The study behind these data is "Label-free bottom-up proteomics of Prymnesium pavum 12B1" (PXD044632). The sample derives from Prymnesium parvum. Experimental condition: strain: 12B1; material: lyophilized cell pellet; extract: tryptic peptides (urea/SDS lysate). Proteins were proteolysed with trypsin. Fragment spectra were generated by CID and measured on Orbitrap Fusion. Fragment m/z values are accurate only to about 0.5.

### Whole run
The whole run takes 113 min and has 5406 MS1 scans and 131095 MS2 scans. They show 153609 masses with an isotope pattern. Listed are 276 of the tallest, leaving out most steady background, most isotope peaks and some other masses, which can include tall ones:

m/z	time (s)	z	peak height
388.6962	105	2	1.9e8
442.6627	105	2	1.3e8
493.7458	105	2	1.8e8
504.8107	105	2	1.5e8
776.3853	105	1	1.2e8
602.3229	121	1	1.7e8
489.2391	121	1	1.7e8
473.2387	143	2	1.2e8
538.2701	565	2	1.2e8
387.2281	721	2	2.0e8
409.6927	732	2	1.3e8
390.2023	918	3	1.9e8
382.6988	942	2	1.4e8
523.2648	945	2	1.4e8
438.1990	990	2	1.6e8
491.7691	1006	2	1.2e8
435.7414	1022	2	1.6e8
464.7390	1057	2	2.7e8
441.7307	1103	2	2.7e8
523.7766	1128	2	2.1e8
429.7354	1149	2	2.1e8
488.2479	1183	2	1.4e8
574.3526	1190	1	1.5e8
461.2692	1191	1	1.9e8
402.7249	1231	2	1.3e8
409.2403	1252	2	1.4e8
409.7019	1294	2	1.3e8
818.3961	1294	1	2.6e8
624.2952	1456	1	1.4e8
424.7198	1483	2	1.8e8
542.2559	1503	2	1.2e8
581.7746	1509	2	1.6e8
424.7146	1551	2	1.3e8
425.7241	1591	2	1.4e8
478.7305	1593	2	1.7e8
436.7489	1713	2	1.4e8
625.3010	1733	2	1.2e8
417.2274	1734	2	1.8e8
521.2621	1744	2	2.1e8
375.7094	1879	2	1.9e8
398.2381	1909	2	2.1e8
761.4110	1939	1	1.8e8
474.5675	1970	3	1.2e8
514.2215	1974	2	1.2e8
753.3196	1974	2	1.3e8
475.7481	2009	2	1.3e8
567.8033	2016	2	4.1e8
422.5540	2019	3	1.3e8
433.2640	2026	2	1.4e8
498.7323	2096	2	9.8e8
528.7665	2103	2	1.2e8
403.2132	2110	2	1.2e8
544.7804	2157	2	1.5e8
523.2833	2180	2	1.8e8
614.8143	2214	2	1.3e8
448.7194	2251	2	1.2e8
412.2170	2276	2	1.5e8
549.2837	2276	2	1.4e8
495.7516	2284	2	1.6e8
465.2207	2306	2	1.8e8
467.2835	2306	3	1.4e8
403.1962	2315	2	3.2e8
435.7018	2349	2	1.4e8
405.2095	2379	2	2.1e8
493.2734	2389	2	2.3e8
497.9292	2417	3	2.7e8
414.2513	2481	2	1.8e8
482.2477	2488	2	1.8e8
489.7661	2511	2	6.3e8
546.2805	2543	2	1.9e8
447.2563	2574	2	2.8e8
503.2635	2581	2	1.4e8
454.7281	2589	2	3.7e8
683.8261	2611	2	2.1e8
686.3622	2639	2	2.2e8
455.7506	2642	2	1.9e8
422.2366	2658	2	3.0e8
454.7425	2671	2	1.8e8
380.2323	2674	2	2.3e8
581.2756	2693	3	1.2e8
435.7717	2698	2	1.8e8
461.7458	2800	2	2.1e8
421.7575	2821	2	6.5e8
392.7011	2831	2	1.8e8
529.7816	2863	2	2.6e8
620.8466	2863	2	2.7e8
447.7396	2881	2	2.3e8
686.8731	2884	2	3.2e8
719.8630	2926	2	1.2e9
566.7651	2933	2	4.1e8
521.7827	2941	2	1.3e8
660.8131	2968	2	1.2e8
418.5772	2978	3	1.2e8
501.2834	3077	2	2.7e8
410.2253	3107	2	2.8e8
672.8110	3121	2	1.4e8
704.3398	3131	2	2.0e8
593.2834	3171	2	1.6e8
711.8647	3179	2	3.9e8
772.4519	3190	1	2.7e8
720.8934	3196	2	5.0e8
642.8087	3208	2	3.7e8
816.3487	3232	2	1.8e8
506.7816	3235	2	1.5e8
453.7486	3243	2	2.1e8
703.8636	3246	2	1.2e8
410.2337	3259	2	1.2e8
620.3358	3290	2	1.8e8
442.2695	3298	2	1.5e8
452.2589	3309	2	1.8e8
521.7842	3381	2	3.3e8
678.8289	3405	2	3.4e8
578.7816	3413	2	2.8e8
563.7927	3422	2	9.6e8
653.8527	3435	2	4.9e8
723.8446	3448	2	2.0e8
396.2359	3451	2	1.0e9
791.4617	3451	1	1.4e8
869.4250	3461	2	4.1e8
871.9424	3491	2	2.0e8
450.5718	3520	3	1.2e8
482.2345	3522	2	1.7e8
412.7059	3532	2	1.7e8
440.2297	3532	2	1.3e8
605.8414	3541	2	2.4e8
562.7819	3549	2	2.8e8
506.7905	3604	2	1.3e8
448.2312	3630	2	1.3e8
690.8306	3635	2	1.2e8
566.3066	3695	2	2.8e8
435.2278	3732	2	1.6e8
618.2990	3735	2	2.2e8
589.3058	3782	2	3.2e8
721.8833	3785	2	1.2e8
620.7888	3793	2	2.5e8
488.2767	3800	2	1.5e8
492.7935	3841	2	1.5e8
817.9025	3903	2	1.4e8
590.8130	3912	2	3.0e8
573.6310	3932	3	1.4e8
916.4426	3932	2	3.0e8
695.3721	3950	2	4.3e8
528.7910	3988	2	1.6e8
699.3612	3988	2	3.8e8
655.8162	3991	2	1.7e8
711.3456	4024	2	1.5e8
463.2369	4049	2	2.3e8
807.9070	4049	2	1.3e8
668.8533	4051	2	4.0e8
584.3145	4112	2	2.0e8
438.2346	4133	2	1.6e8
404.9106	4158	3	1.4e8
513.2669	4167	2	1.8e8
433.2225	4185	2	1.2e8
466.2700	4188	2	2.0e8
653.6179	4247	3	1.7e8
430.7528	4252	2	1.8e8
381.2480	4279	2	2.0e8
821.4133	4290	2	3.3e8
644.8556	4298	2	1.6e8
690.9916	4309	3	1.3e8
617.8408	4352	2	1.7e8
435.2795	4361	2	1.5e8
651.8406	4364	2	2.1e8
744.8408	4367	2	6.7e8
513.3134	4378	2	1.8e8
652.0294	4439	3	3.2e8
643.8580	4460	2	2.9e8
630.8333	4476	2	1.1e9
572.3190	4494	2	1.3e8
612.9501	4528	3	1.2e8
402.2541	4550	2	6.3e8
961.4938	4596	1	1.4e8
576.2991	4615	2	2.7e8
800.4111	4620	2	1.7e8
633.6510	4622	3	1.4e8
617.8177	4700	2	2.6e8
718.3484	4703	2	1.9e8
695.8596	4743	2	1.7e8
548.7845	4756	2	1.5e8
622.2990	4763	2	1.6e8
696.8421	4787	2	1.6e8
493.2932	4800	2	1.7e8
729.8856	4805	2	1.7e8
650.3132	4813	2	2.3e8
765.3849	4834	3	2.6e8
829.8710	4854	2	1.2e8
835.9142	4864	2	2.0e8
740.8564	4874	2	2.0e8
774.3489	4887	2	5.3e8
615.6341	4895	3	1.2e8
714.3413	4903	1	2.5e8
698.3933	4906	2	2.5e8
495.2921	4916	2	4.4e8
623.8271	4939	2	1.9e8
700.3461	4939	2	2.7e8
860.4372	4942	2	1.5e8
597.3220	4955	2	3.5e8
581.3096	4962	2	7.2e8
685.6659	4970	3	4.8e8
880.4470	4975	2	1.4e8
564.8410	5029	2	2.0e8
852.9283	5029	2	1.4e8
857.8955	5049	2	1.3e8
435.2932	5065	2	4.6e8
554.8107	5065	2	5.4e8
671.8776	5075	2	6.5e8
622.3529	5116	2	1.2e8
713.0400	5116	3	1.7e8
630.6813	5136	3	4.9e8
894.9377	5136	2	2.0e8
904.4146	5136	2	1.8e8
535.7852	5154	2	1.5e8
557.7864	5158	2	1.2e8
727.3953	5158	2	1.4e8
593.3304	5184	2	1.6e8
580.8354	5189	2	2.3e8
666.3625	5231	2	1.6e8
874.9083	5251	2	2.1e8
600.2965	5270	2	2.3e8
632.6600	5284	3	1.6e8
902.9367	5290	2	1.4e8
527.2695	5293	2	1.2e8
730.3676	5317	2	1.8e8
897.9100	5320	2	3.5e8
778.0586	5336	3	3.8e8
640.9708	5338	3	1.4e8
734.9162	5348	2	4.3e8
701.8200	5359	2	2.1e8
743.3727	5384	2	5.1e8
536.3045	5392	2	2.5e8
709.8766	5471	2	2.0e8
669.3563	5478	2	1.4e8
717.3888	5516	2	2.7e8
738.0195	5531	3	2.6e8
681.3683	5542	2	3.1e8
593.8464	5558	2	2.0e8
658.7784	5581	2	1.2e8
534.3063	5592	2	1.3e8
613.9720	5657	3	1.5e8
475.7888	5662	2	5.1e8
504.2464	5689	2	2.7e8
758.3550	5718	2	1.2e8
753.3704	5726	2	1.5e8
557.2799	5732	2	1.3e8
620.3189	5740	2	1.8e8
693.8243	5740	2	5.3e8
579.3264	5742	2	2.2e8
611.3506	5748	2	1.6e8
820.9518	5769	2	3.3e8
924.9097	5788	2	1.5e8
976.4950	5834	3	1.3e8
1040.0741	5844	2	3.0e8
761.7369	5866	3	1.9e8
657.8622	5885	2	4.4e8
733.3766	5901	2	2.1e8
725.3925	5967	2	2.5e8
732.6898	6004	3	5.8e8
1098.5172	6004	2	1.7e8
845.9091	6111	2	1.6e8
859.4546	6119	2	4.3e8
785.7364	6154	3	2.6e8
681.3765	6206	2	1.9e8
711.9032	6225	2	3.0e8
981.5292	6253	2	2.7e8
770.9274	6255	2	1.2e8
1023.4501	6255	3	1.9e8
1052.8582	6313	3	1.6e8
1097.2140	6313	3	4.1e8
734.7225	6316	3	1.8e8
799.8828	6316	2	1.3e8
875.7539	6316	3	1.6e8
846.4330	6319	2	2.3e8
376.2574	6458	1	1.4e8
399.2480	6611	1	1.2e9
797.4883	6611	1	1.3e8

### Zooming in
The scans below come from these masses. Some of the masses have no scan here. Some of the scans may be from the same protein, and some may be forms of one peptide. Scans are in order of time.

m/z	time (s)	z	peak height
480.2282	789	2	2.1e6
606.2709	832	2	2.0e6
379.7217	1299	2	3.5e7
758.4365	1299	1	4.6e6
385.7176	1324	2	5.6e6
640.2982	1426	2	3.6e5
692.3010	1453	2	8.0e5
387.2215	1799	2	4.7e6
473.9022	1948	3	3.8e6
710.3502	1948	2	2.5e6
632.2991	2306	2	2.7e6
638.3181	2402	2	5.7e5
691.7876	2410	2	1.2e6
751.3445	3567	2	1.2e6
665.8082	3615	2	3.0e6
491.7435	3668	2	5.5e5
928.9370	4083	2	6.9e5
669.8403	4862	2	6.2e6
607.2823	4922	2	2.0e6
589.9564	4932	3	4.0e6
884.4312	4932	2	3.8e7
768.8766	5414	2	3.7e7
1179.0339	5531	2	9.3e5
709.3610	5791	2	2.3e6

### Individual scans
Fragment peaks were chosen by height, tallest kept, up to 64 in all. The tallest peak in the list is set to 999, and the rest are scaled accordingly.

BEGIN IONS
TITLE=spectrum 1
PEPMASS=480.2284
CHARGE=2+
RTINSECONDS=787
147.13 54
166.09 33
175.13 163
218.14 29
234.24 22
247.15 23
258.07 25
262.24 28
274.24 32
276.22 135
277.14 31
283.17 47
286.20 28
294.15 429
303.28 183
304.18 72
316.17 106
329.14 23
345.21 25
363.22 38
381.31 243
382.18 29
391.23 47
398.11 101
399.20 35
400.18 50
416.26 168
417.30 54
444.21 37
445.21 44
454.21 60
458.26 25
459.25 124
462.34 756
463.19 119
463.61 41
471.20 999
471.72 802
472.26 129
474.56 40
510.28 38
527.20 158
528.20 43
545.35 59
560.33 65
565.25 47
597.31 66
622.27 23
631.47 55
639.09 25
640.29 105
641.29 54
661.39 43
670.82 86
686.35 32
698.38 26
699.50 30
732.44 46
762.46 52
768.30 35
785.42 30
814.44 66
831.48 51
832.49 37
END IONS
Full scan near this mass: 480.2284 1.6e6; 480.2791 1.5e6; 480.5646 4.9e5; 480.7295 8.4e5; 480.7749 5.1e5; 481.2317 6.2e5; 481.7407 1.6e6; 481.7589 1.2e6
Candidate sequences: none found

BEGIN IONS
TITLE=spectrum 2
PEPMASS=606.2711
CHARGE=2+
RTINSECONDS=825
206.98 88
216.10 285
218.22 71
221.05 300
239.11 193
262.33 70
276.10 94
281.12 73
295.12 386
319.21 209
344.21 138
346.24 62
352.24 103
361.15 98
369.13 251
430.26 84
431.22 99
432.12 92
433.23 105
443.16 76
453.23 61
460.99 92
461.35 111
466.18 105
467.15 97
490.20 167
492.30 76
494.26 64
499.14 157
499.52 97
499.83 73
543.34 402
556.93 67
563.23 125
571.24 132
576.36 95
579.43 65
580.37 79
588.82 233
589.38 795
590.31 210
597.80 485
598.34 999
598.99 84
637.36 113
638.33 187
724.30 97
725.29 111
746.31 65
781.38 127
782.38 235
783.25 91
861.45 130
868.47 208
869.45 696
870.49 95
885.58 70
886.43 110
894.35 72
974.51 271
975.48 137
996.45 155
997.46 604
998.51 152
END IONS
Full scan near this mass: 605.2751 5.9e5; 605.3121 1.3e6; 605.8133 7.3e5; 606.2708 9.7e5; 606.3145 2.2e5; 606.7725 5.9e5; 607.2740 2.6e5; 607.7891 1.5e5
Candidate sequences:
1. SQQSGSGNFGSR [almost certain, 99%]
From: Flagellar associated protein (AB1Y20_010178, A0AB34K3N6)
Peak labels: b2 = 216.10; y3 = 319.21; y9 = 868.47; y10 = 996.45; b3 = 344.21; y8 = 781.38; y6 = 637.36; y4 = 466.18; b4 = 431.22; y7 = 724.30; y5 = 580.37; y2 = 262.33; b8 = 746.31

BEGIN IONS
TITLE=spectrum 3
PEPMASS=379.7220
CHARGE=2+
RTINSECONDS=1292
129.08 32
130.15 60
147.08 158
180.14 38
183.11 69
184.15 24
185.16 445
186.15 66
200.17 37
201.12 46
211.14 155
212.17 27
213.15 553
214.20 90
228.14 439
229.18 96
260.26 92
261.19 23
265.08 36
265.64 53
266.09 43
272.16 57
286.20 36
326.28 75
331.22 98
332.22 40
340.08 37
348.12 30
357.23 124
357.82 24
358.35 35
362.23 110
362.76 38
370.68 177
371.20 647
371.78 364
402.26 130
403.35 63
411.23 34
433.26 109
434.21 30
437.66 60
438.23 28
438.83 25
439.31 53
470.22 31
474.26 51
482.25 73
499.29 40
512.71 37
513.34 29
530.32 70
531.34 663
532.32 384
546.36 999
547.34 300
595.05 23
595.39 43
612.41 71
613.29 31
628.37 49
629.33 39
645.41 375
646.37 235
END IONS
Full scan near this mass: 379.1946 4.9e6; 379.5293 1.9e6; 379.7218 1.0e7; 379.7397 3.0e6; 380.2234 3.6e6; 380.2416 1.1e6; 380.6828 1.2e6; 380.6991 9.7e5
Candidate sequences:
1. LNEAAIK [almost certain, 99%]
From: Phosphoglycerate kinase (AB1Y20_015805, A0AB34K1V0)
Peak labels: y5 = 531.34; prec-H2O²⁺ = 371.20; b2 = 228.14; y6 = 645.41; y1 = 147.08; b2-NH3 = 211.14; y4 = 402.26; b3 = 357.23; y3 = 331.22; y2 = 260.26; b5-NH3 = 482.25; b6 = 612.41; y1-NH3 = 130.15; y6-NH3 = 628.37; b6-NH3 = 595.39; b5 = 499.29; b3-NH3 = 340.08; a2 = 200.17; b4-NH3 = 411.23; y1-H2O = 129.08; b6 iso1 = 613.29; y5-H2O = 513.34

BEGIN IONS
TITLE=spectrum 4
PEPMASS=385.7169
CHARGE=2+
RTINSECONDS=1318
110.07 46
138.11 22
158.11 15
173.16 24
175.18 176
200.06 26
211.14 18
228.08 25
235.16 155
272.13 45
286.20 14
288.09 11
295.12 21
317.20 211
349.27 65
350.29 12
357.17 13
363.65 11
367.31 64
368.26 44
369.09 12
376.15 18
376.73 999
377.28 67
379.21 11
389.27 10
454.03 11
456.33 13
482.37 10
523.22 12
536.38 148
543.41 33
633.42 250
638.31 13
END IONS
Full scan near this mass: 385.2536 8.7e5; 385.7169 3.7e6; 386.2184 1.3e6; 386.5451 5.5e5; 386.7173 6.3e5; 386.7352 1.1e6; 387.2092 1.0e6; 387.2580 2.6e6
Candidate sequences: no peptide assigned

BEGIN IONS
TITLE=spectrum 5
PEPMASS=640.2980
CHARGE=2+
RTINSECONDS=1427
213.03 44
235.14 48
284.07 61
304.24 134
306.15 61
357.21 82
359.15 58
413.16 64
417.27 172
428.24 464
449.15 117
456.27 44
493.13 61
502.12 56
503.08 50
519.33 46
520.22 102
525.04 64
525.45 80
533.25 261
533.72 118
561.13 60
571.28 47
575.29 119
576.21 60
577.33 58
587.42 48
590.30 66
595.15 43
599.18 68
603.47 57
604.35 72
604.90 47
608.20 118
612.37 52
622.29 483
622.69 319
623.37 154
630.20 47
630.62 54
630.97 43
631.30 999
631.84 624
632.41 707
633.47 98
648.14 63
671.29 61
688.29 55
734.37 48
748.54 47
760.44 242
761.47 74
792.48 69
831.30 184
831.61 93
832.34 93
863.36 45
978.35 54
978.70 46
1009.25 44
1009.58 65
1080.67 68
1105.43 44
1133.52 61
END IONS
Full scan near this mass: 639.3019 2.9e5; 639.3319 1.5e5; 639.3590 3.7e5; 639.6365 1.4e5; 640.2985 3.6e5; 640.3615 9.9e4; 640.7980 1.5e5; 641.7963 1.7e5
Candidate sequences:
1. VDSM[+15.9949]AQGGTLER [almost certain, 99%]
From: Uncharacterized protein (AB1Y20_002715, A0AB34JBS3)
Peak labels: prec-H2O²⁺ = 631.30; y10²⁺ = 533.25; y7 = 760.44; y8 = 831.30; y3 = 417.27; y2 = 304.24; y5 = 575.29; b4 = 449.15; b5 = 520.22; y7 iso1 = 761.47; b6 = 648.14; b3-H2O = 284.07; y5 iso1 = 576.21; b5-H2O = 502.12; b7-NH3 = 688.29; a8 = 734.37; b6-H2O = 630.20; b9 = 863.36; b11 = 1105.43

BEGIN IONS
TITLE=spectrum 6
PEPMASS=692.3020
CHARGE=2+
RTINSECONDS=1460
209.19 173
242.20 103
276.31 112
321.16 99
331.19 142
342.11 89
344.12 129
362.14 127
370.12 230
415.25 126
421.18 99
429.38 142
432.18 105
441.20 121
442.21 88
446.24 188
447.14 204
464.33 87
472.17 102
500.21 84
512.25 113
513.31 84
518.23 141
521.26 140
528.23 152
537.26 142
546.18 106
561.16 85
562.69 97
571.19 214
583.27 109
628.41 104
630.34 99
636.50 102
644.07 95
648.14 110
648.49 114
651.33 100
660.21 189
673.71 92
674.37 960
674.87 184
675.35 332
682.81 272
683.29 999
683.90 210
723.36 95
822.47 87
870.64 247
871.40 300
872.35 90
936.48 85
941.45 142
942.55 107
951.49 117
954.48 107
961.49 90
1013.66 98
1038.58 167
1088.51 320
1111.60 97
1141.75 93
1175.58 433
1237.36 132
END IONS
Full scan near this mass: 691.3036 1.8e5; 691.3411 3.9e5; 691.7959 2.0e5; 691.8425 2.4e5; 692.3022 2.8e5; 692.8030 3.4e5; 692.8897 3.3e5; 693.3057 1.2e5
Candidate sequences:
1. AHSSMM[+15.9949]GEGYAVK [more likely than not, 70%]
2. AHSSM[+15.9949]MGEGYAVK [less likely, 30%]
Positional isomers that this scan does not fully resolve.
From: Phosphoglycerate kinase (AB1Y20_015805, A0AB34K1V0)
Peak labels, taking the likeliest candidate: prec-H2O²⁺ = 683.29; y11 = 1175.58; y10 = 1088.51; y8 = 870.64; b2 = 209.19; y5 = 537.26; b12 = 1237.36; y7 = 723.36

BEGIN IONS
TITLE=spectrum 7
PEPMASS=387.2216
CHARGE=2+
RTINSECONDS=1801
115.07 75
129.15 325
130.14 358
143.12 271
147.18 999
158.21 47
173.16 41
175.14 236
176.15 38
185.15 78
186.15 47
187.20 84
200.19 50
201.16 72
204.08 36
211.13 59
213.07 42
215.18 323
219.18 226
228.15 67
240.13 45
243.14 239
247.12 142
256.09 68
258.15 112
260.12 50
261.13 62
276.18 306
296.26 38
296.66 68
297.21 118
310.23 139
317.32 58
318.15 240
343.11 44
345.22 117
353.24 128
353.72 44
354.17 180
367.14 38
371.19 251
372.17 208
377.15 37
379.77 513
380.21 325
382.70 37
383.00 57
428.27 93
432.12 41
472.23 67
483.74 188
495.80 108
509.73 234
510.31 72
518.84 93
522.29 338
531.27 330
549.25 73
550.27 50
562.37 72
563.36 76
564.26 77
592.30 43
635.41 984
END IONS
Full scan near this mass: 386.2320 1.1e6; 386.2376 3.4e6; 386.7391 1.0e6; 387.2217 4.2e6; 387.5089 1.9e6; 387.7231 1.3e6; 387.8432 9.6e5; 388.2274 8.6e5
Candidate sequences: none found

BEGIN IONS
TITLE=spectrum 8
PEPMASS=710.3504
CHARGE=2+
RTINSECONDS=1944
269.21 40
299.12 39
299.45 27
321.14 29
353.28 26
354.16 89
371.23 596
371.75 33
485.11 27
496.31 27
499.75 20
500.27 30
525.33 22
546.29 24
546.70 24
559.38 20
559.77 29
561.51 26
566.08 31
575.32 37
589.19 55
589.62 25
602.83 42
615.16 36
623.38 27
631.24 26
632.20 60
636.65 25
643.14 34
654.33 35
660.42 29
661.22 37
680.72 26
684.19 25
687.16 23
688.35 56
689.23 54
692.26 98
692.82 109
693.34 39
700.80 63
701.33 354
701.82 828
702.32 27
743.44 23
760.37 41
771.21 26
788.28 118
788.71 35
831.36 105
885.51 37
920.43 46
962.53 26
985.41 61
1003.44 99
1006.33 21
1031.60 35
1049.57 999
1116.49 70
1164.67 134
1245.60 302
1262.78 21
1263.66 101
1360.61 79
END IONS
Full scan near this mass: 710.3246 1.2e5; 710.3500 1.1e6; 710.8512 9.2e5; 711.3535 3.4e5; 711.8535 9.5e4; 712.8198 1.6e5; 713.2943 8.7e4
Compared with scan 5, the neutral mass is about 140.10 Da heavier. The peaks in common include scan 5's y5 and y8. Shifted by that mass: scan 5's b4 to 589.19 (b5 here), b5 to 660.42 (b6 here), b6 to 788.28 (b7 here), b9 to 1003.44 (b10 here), b11 to 1245.60 (b12 here).
Candidate sequences:
1. RVDSMAQGGTLER [almost certain, 99%]
From: Uncharacterized protein (AB1Y20_002715, A0AB34JBS3)
Peak labels: y10 = 1049.57; b3 = 371.23; prec-H2O²⁺ = 701.33; b12 = 1245.60; y11 = 1164.67; b7 = 788.28; y8 = 831.36; y12 = 1263.66; b10 = 1003.44; b3-NH3 = 354.16; b11 = 1116.49; b10-H2O = 985.41; b5 = 589.19; y5 = 575.32; b9-NH3 = 885.51; y10-H2O = 1031.60; y4-H2O = 500.27; b6 = 660.42; b3-H2O = 353.28; y9 = 962.53; y7-NH3 = 743.44; y10²⁺ = 525.33

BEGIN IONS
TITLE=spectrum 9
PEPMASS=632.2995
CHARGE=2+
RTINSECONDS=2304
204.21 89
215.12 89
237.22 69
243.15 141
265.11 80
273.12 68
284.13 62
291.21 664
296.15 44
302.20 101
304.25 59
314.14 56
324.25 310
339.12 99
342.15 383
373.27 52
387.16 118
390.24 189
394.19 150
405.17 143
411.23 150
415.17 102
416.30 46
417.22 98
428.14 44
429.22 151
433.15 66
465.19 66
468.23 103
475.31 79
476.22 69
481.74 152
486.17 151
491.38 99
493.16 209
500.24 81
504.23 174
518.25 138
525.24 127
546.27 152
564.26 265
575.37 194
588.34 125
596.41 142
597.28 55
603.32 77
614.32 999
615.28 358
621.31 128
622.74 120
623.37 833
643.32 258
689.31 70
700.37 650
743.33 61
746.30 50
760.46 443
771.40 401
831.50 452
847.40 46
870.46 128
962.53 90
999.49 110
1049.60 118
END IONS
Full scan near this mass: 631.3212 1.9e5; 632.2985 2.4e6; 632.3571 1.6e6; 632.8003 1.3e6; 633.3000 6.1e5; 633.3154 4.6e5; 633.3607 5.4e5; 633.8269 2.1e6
Compared with scan 5, this peptide measures about 16.00 Da lighter. The peaks in common include scan 5's y2, y3, y5, y7 and y8. Moved by the same mass, divided by the ion's charge: scan 5's b4 to 433.15, b5 to 504.23, b9 to 847.40, y10²⁺ to 525.24.
Candidate sequences:
1. VDSMAQGGTLER [almost certain, 99%]
From: Uncharacterized protein (AB1Y20_002715, A0AB34JBS3)
Peak labels: b6-H2O = 614.32; prec-H2O²⁺ = 623.37; y8 = 831.50; y7 = 760.46; b6-H2O iso1 = 615.28; y5 = 575.37; b5 = 504.23; y9²⁺ = 481.74; b5-H2O = 486.17; a4 = 405.17; y4 = 518.25; y10²⁺ = 525.24; y10 = 1049.60; b4-H2O = 415.17; b3 = 302.20; y3 = 417.22; y9 = 962.53; b2 = 215.12; y4-H2O = 500.24; b7 = 689.31; b4 = 433.15; b3-H2O = 284.13; y7-NH3 = 743.33; y2 = 304.25; b8 = 746.30; b9 = 847.40

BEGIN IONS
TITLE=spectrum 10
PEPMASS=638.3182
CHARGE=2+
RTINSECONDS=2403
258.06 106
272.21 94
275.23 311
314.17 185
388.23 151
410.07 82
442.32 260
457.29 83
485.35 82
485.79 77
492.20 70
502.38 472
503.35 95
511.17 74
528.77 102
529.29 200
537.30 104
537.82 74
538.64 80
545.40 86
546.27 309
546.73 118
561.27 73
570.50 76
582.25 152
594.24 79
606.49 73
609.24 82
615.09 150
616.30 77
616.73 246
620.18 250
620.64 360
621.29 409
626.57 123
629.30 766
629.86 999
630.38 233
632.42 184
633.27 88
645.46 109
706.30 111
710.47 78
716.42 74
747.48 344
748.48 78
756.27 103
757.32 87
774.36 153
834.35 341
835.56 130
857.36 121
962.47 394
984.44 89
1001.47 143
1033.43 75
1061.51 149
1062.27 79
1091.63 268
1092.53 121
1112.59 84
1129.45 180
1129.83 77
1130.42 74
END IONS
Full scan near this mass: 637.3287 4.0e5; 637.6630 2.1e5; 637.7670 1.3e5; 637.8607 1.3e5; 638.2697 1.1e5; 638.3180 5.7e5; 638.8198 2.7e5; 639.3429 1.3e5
Candidate sequences:
1. ALEQSNMNLQK [almost certain, 99%]
From: Uncharacterized protein (AB1Y20_000107, A0AB34K785)
Peak labels: prec-H2O²⁺ = 629.30; y4 = 502.38; y8 = 962.47; y6 = 747.48; y7 = 834.35; y2 = 275.23; y9²⁺ = 546.27; y9 = 1091.63; b4 = 442.32; b5 = 529.29; b3 = 314.17; b10 = 1129.45; b7 = 774.36; y3 = 388.23; b9 = 1001.47; y9 iso1 = 1092.53; b7-H2O = 756.27; y4 iso1 = 503.35; b9-NH3 = 984.44; b10-NH3 = 1112.59; y4-NH3 = 485.35; y6 iso1 = 748.48; b5-H2O = 511.17

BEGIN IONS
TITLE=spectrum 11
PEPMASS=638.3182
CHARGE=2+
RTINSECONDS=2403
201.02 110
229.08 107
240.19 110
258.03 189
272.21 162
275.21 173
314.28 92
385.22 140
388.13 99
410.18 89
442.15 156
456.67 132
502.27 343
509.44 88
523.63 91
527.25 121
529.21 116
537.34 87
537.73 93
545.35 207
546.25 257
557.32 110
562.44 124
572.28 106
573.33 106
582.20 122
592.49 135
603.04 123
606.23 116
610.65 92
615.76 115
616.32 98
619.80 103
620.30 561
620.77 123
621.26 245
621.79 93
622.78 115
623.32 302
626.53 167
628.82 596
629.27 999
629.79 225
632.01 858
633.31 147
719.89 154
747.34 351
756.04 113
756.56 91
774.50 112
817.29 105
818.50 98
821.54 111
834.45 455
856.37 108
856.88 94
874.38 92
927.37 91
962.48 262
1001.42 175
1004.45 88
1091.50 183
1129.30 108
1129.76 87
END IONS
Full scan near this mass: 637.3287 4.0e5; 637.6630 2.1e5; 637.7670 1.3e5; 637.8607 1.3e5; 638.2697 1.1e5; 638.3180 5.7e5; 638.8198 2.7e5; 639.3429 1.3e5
Same precursor as scan 10 and at about the same time. Recurring here: scan 10's y2, y3, y4, y6, y7, y8, y9 and y9²⁺.
Candidate sequences:
1. ALEQSNMNLQK [almost certain, 99%]
From: Uncharacterized protein (AB1Y20_000107, A0AB34K785)
Peak labels: prec-H2O²⁺ = 629.27; y7 = 834.45; y6 = 747.34; y4 = 502.27; y8 = 962.48; y9²⁺ = 546.25; y9 = 1091.50; b9 = 1001.42; y2 = 275.21; b4 = 442.15; y5 = 633.31; b5 = 529.21; y3 = 388.13; y5-NH3 = 616.32; b3 = 314.28

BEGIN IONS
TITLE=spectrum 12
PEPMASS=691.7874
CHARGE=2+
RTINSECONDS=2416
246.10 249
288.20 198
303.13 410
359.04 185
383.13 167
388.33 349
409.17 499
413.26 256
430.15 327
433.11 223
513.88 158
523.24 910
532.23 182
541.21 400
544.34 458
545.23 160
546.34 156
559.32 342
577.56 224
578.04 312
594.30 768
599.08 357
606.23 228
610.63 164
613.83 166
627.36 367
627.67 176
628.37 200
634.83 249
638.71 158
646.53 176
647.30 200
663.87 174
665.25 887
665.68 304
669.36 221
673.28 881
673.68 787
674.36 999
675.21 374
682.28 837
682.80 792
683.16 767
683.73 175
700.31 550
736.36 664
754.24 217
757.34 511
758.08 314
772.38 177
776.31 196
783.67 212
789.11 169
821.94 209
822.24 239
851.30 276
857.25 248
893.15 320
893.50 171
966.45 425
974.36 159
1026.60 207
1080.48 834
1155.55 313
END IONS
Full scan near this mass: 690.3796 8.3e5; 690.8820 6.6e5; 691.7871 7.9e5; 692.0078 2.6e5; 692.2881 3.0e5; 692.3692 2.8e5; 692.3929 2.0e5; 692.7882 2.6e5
Candidate sequences:
1. NGMNDDAAANYAR [almost certain, 99%]
From: Uncharacterized protein (AB1Y20_015276, A0AB34K085)
Peak labels: y4 = 523.24; y6 = 665.25; y10 = 1080.48; prec-H2O²⁺ = 682.80; y5 = 594.30; y7 = 736.36; y3 = 409.17; y9 = 966.45; b3 = 303.13; y10²⁺ = 541.21; y8 = 851.30; y12²⁺ = 634.83; y2 = 246.10; y11²⁺ = 606.23; b6 = 647.30; b5 = 532.23; b10 = 974.36

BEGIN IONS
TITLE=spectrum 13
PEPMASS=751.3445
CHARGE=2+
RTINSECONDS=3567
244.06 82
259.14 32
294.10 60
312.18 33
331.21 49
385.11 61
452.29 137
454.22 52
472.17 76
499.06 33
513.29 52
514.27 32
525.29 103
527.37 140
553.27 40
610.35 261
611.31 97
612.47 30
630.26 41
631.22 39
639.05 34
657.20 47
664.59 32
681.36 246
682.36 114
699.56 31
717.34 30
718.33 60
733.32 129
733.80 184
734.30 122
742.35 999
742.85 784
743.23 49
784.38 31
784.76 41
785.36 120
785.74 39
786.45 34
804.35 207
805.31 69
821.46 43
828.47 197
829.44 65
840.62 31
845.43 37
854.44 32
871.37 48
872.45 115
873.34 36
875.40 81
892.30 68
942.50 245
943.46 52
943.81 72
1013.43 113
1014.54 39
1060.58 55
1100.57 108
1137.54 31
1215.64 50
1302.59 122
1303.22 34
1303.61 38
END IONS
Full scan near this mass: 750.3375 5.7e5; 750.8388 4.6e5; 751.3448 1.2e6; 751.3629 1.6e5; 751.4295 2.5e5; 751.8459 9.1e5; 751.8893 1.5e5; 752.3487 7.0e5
Candidate sequences:
1. QASDSANFAGTSAFK [almost certain, 99%]
From: Flagellar associated protein (AB1Y20_010178, A0AB34K3N6)
Peak labels: prec-H2O²⁺ = 742.35; y6 = 610.35; y7 = 681.36; y9 = 942.50; b8-NH3 = 804.35; y8 = 828.47; y4 = 452.29; y13 = 1302.59; y7 iso1 = 682.36; y10 = 1013.43; y11 = 1100.57; y6 iso1 = 611.31; b9-NH3 = 875.40; b5-NH3 = 472.17; b8-NH3 iso1 = 805.31; b9 = 892.30; y8 iso1 = 829.44; b4-NH3 = 385.11; y2 = 294.10; y9 iso1 = 943.46; y12 = 1215.64; b7-NH3 = 657.20; b8 = 821.46; y5 = 553.27; y10 iso1 = 1014.54; a3 = 259.14; b12 = 1137.54

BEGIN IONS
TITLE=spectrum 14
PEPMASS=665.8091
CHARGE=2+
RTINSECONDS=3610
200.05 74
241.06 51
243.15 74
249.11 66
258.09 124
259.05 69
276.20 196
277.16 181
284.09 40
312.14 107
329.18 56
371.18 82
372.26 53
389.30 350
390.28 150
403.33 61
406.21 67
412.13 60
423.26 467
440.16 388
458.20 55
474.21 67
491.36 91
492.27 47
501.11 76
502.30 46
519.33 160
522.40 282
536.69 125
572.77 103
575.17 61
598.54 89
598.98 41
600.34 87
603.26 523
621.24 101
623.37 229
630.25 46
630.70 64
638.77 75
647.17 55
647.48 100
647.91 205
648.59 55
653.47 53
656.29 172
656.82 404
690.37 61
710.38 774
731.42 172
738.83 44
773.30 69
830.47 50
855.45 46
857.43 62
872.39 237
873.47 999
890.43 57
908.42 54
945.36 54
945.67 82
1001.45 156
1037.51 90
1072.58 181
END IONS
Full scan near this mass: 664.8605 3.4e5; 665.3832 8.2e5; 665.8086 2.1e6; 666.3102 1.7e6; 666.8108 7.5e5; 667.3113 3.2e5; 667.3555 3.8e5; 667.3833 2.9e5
Candidate sequences:
1. EEAQYSTVFEK [almost certain, 99%]
From: Uncharacterized protein (AB1Y20_002715, A0AB34JBS3)
Peak labels: y7 = 873.47; y6 = 710.38; b5-H2O = 603.26; y3 = 423.26; prec-H2O²⁺ = 656.82; b4-H2O = 440.16; y4 = 522.40; y5 = 623.37; y2 = 276.20; y9 = 1072.58; y8 = 1001.45; y2-H2O = 258.09; b3-H2O = 312.14; b5 = 621.24; b9-H2O = 1037.51; y3-NH3 = 406.21; b6-H2O = 690.37; b8-H2O = 890.43; b4 = 458.20; b8 = 908.42; b2-H2O = 241.06; y7-H2O = 855.45

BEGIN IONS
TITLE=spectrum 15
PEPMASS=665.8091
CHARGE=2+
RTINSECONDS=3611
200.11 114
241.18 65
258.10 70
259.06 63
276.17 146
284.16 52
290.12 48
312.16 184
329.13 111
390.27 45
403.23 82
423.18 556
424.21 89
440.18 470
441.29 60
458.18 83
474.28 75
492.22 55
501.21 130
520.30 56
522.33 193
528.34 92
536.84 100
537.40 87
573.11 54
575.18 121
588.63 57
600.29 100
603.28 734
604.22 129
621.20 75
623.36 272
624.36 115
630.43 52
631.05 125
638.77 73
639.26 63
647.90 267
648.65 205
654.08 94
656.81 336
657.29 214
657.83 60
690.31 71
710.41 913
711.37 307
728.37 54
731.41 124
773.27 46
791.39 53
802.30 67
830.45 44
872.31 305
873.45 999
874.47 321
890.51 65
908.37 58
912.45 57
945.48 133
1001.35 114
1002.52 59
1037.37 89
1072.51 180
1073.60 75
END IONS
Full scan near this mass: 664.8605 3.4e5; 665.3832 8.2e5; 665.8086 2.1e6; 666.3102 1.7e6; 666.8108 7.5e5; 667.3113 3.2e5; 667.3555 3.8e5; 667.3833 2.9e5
Same precursor as scan 14 and at about the same time. Shared peaks include that scan's b8, y2, y3, y4, y5, y6, y7 and y9.
Candidate sequences:
1. EEAQYSTVFEK [almost certain, 99%]
From: Uncharacterized protein (AB1Y20_002715, A0AB34JBS3)
Peak labels: y7 = 873.45; y6 = 710.41; b5-H2O = 603.28; y3 = 423.18; b4-H2O = 440.18; prec-H2O²⁺ = 656.81; y7 iso1 = 874.47; y6 iso1 = 711.37; y5 = 623.36; y4 = 522.33; b3-H2O = 312.16; y9 = 1072.51; y2 = 276.17; y8²⁺ = 501.21; y5 iso1 = 624.36; y9²⁺ = 536.84; y3 iso1 = 424.21; b4 = 458.18; b5 = 621.20; y9 iso1 = 1073.60; b6-H2O = 690.31; y2-H2O = 258.10; b2-H2O = 241.18; b8-H2O = 890.51; b8 = 908.37; b7-H2O = 791.39

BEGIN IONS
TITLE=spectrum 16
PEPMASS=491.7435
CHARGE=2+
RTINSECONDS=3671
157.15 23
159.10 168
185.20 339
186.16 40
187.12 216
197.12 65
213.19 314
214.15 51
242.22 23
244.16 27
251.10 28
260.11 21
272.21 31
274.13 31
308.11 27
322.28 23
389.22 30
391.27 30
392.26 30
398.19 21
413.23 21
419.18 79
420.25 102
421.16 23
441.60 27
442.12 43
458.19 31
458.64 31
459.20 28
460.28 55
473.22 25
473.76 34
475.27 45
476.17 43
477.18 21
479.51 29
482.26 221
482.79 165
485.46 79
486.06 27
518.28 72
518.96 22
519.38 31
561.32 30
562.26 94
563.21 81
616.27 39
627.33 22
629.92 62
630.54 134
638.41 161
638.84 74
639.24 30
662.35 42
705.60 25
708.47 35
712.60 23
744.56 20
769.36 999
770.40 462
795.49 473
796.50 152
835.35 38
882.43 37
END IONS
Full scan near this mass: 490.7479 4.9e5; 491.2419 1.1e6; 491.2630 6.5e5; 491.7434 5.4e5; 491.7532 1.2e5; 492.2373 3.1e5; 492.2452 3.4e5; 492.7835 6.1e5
Candidate sequences:
1. VIGGDSMFR via the M+1 peak [highly likely, 95%]
From: Flagellar associated protein (AB1Y20_010178, A0AB34K3N6)
Peak labels: y7 = 769.36; y7 iso1 = 770.40; a2 = 185.20; b2 = 213.19; prec-H2O²⁺ = 482.26; y5-NH3 = 638.41; y8 = 882.43; a3 = 242.22; y1-H2O = 157.15; y2 = 322.28

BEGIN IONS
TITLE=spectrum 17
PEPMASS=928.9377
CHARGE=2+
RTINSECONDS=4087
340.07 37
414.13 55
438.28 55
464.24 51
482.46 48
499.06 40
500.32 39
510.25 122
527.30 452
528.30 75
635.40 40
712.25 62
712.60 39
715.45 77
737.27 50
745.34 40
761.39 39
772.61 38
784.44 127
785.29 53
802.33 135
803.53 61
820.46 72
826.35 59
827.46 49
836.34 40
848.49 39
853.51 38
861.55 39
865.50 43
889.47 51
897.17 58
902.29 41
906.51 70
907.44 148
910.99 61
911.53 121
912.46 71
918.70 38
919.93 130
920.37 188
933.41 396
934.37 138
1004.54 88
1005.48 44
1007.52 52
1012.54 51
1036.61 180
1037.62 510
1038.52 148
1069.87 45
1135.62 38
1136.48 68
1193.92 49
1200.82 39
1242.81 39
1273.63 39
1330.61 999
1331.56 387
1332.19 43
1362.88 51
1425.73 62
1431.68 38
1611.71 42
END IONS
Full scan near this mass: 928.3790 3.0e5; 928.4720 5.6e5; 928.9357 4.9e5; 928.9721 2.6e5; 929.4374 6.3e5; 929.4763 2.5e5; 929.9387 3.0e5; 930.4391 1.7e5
Candidate sequences:
1. AELNVPNDAPGPGTYDAR [highly likely, 90%]
From: Flagellar associated protein (AB1Y20_010178, A0AB34K3N6)
Peak labels: y13 = 1330.61; b5 = 527.30; y9 = 933.41; y13 iso1 = 1331.56; b9-NH3 = 907.44; y9 iso1 = 934.37; prec-H2O²⁺ = 919.93; b5-NH3 = 510.25; y10 = 1004.54; y14²⁺ = 715.45; b5 iso1 = 528.30; b9-H2O = 906.51; y10 iso1 = 1005.48; b16 = 1611.71; y7-H2O = 761.39; y15²⁺ = 772.61; b8 = 853.51

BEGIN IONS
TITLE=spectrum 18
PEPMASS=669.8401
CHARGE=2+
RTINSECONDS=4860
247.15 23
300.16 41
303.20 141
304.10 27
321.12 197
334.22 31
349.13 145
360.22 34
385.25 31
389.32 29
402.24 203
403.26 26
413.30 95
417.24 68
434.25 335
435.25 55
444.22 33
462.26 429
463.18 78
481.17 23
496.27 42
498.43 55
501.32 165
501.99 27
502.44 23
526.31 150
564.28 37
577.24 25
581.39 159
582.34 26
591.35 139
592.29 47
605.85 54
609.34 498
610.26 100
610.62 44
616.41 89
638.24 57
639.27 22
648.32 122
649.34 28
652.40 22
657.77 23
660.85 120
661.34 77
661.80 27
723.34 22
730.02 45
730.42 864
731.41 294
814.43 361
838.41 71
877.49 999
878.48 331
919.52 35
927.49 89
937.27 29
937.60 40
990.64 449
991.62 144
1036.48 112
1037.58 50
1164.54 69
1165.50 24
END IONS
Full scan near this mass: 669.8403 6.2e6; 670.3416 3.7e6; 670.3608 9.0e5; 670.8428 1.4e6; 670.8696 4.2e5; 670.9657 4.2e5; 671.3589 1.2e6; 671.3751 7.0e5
Candidate sequences:
1. GAGYLFGGDVVQR [almost certain, 99%]
From: Serine/threonine-protein phosphatase (AB1Y20_017213, A0AB34IBV5)
Peak labels: y8 = 877.49; y7 = 730.42; b6 = 609.34; y9 = 990.64; b5 = 462.26; a5 = 434.25; y8 iso1 = 878.48; y7 iso1 = 731.41; y3 = 402.24; a4 = 321.12; y4 = 501.32; a6 = 581.39; b4 = 349.13; y9 iso1 = 991.62; y2 = 303.20; b6-H2O = 591.35; b7-H2O = 648.32; prec-H2O²⁺ = 660.85; b11 = 1036.48; b6 iso1 = 610.26; y5 = 616.41; b5 iso1 = 463.18; b9 = 838.41; b12 = 1164.54; y11²⁺ = 605.85; b11 iso1 = 1037.58; b6-H2O iso1 = 592.29; b10 = 937.60; b10-H2O = 919.52; b5-H2O = 444.22; y3-NH3 = 385.25; b7-H2O iso1 = 649.34; y3 iso1 = 403.26; b12 iso1 = 1165.50; b8 = 723.34

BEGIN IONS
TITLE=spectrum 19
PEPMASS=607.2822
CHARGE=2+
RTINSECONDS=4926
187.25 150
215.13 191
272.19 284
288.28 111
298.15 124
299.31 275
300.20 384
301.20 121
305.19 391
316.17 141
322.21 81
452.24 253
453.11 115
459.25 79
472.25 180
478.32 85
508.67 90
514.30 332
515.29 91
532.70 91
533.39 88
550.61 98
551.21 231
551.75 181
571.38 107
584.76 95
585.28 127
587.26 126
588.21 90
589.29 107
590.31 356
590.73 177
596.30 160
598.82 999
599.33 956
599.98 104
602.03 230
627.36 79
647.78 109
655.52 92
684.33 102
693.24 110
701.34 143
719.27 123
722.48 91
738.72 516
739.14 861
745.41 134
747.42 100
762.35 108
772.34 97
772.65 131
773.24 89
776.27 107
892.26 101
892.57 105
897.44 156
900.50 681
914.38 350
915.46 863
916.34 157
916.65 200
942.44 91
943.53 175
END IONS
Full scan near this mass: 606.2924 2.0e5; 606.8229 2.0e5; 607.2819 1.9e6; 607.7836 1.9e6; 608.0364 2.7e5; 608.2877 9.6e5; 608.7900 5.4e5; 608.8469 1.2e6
Candidate sequences: no peptide assigned

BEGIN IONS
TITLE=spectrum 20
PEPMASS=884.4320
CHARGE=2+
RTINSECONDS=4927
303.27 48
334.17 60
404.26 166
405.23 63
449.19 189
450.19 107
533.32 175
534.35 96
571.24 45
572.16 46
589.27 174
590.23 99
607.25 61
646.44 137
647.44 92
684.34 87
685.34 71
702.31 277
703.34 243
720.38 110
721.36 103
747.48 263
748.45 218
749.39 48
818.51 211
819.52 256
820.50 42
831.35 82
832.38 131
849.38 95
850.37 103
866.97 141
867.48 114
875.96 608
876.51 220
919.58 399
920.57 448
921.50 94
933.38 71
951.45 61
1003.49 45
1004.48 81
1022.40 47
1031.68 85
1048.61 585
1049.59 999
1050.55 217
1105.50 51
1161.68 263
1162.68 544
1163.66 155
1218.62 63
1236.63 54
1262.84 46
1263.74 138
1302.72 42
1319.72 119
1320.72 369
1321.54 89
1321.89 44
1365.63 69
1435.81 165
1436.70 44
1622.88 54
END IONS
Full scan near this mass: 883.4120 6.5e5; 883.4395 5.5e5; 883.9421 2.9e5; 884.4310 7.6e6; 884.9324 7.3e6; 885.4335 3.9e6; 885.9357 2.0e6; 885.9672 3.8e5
Candidate sequences:
1. FGEDGTIETATLETGVK [almost certain, 99%]
From: Phosphoglycerate kinase (AB1Y20_015805, A0AB34K1V0)
Peak labels: y10 = 1048.61; y9 = 919.58; b7-H2O = 702.31; y7 = 747.48; y11 = 1161.68; y8 = 818.51; b4 = 449.19; y5 = 533.32; b6-H2O = 589.27; y4 = 404.26; y6 = 646.44; y13 = 1319.72; b7 = 720.38; b8 = 849.38; b8-H2O = 831.35; b9-NH3 = 933.38; b12-NH3 = 1218.62; y4 iso1 = 405.23; b6 = 607.25; b3 = 334.17; b11-NH3 = 1105.50; y3 = 303.27; y12 = 1262.84; b10-H2O = 1003.49; y13-NH3 = 1302.72

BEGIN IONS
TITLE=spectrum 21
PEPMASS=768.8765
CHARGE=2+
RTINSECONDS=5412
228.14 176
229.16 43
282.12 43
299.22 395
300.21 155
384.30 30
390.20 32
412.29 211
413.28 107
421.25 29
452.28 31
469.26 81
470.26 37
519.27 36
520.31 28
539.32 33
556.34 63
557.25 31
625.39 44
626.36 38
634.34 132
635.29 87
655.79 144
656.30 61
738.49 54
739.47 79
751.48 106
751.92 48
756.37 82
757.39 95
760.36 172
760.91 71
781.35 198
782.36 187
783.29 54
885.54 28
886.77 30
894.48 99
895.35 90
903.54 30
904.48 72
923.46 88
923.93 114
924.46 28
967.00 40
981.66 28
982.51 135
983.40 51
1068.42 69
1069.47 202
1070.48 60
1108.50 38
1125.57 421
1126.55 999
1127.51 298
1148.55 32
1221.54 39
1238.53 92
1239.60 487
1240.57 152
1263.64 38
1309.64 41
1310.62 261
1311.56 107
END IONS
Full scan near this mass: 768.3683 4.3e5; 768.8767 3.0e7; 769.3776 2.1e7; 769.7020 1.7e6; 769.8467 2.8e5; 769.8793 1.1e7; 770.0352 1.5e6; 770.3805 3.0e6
Candidate sequences:
1. NLAIGSSLFDEDGAK [almost certain, 99%]
From: Phosphoglycerate kinase (AB1Y20_015805, A0AB34K1V0)
Peak labels: y11 = 1125.57; b3 = 299.22; b4 = 412.29; y7 = 781.35; b2 = 228.14; y6 = 634.34; y8 = 894.48; y12 = 1238.53; b8 = 756.37; b5 = 469.26; b8-NH3 = 739.47; y10 = 1068.42; b6 = 556.34; b8-H2O = 738.49; b7-H2O = 625.39; b3-NH3 = 282.12; y13 = 1309.64; y12-NH3 = 1221.54; y11-NH3 = 1108.50; y5 = 519.27; b6-NH3 = 539.32; y4 = 390.20; b5-NH3 = 452.28; b6 iso1 = 557.25; a4 = 384.30; b9 = 903.54; b9-H2O = 885.54

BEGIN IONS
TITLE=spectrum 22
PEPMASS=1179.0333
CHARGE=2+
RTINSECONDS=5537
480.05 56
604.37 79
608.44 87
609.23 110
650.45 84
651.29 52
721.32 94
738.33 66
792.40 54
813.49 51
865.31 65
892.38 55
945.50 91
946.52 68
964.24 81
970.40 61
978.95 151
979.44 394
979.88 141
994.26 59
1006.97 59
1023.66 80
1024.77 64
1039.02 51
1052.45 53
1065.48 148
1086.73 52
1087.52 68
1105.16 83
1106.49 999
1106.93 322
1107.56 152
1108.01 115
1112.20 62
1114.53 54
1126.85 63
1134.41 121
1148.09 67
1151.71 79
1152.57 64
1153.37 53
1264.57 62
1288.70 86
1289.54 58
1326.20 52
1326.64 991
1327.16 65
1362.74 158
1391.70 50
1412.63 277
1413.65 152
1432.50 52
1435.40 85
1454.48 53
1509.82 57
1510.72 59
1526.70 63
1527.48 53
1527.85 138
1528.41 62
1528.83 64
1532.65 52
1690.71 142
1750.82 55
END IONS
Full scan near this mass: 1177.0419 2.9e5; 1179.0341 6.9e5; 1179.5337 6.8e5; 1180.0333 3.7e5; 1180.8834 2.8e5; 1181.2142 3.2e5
Candidate sequences:
1. EVGDPGLYNPYENTSLGASMSR [highly likely, 90%]
From: Flagellar associated protein (AB1Y20_010178, A0AB34K3N6)
Peak labels: y18²⁺ = 979.44; y13 = 1412.63; y13 iso1 = 1413.65; y7 = 721.32; b9 = 945.50; y6 = 608.44; b7-H2O = 650.45; y10 = 1023.66; b9 iso1 = 946.52; y10 iso1 = 1024.77; y14 = 1526.70; y14-NH3 iso1 = 1510.72; y14-NH3 = 1509.82; y9-NH3 = 892.38; y21²⁺ = 1114.53; b14-NH3 = 1532.65; b8-H2O = 813.49

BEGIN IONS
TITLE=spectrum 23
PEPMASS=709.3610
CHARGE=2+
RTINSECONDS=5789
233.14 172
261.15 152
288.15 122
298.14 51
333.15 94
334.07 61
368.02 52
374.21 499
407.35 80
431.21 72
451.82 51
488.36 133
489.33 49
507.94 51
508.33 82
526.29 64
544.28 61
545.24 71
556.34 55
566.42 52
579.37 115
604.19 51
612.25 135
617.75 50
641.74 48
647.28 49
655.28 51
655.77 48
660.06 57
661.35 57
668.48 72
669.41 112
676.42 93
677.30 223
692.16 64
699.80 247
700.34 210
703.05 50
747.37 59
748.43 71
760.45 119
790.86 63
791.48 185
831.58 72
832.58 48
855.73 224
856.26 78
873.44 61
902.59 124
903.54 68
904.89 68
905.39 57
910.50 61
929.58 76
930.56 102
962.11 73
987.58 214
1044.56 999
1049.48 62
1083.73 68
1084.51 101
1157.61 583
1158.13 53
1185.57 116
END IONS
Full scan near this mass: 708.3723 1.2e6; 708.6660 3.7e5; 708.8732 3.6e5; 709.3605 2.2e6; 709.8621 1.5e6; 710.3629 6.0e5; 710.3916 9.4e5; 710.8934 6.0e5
Candidate sequences:
1. M[+15.9949]IIGGGM[+15.9949]AFTFLK [almost certain, 99%]
From: Phosphoglycerate kinase (AB1Y20_015805, A0AB34K1V0)
Peak labels: y10 = 1044.56; y11 = 1157.61; b3 = 374.21; y9 = 987.58; prec-H2O²⁺ = 700.34; a2 = 233.14; b2 = 261.15; b5 = 488.36; y11²⁺ = 579.37; y8 = 930.56; y4 = 508.33; y3 = 407.35; b4 = 431.21; b6 = 545.24; b9 = 910.50; y7 = 873.44; y5 = 655.28; b5 iso1 = 489.33

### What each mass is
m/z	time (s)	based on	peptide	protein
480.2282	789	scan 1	unknown	-
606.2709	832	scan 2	SQQSGSGNFGSR	Flagellar associated protein (A0AB34K3N6)
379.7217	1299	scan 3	LNEAAIK	Phosphoglycerate kinase (A0AB34K1V0)
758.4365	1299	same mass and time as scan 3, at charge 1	LNEAAIK	Phosphoglycerate kinase (A0AB34K1V0)
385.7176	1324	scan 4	unknown	-
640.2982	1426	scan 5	VDSM[+15.9949]AQGGTLER	Uncharacterized protein (A0AB34JBS3)
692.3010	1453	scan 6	AHSSMM[+15.9949]GEGYAVK (site uncertain)	Phosphoglycerate kinase (A0AB34K1V0)
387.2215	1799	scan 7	unknown	-
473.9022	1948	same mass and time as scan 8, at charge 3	RVDSMAQGGTLER	Uncharacterized protein (A0AB34JBS3)
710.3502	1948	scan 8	RVDSMAQGGTLER	Uncharacterized protein (A0AB34JBS3)
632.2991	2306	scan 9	VDSMAQGGTLER	Uncharacterized protein (A0AB34JBS3)
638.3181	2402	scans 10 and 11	ALEQSNMNLQK	Uncharacterized protein (A0AB34K785)
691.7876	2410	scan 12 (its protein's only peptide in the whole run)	NGMNDDAAANYAR	Uncharacterized protein (A0AB34K085) (rests on one peptide)
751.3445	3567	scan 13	QASDSANFAGTSAFK	Flagellar associated protein (A0AB34K3N6)
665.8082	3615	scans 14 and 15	EEAQYSTVFEK	Uncharacterized protein (A0AB34JBS3)
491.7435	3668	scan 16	VIGGDSMFR via the M+1 peak	Flagellar associated protein (A0AB34K3N6)
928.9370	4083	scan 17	AELNVPNDAPGPGTYDAR	Flagellar associated protein (A0AB34K3N6)
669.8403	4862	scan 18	GAGYLFGGDVVQR	Serine/threonine-protein phosphatase (A0AB34IBV5)
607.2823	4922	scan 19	unknown	-
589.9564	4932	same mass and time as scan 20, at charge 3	FGEDGTIETATLETGVK	Phosphoglycerate kinase (A0AB34K1V0)
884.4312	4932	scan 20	FGEDGTIETATLETGVK	Phosphoglycerate kinase (A0AB34K1V0)
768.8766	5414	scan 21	NLAIGSSLFDEDGAK	Phosphoglycerate kinase (A0AB34K1V0)
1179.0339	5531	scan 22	EVGDPGLYNPYENTSLGASMSR	Flagellar associated protein (A0AB34K3N6)
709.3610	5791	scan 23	M[+15.9949]IIGGGM[+15.9949]AFTFLK	Phosphoglycerate kinase (A0AB34K1V0)

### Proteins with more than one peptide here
- Scans 2, 13, 16, 17 and 22: 5 peptides of Flagellar associated protein (AB1Y20_010178, A0AB34K3N6). These scans cover residues 75-96, 101-112, 176-184, 256-270 and 324-341 of its 654 residues.
- Scans 3, 6, 20, 21 and 23: 5 peptides of Phosphoglycerate kinase (AB1Y20_015805, A0AB34K1V0). These scans cover residues 174-186, 236-248, 252-266, 294-310 and 325-331 of its 419 residues.
- Scans 5, 8, 9, 14 and 15: 3 peptides of Uncharacterized protein (AB1Y20_002715, A0AB34JBS3). These scans cover residues 91-103 and 285-295 of its 340 residues.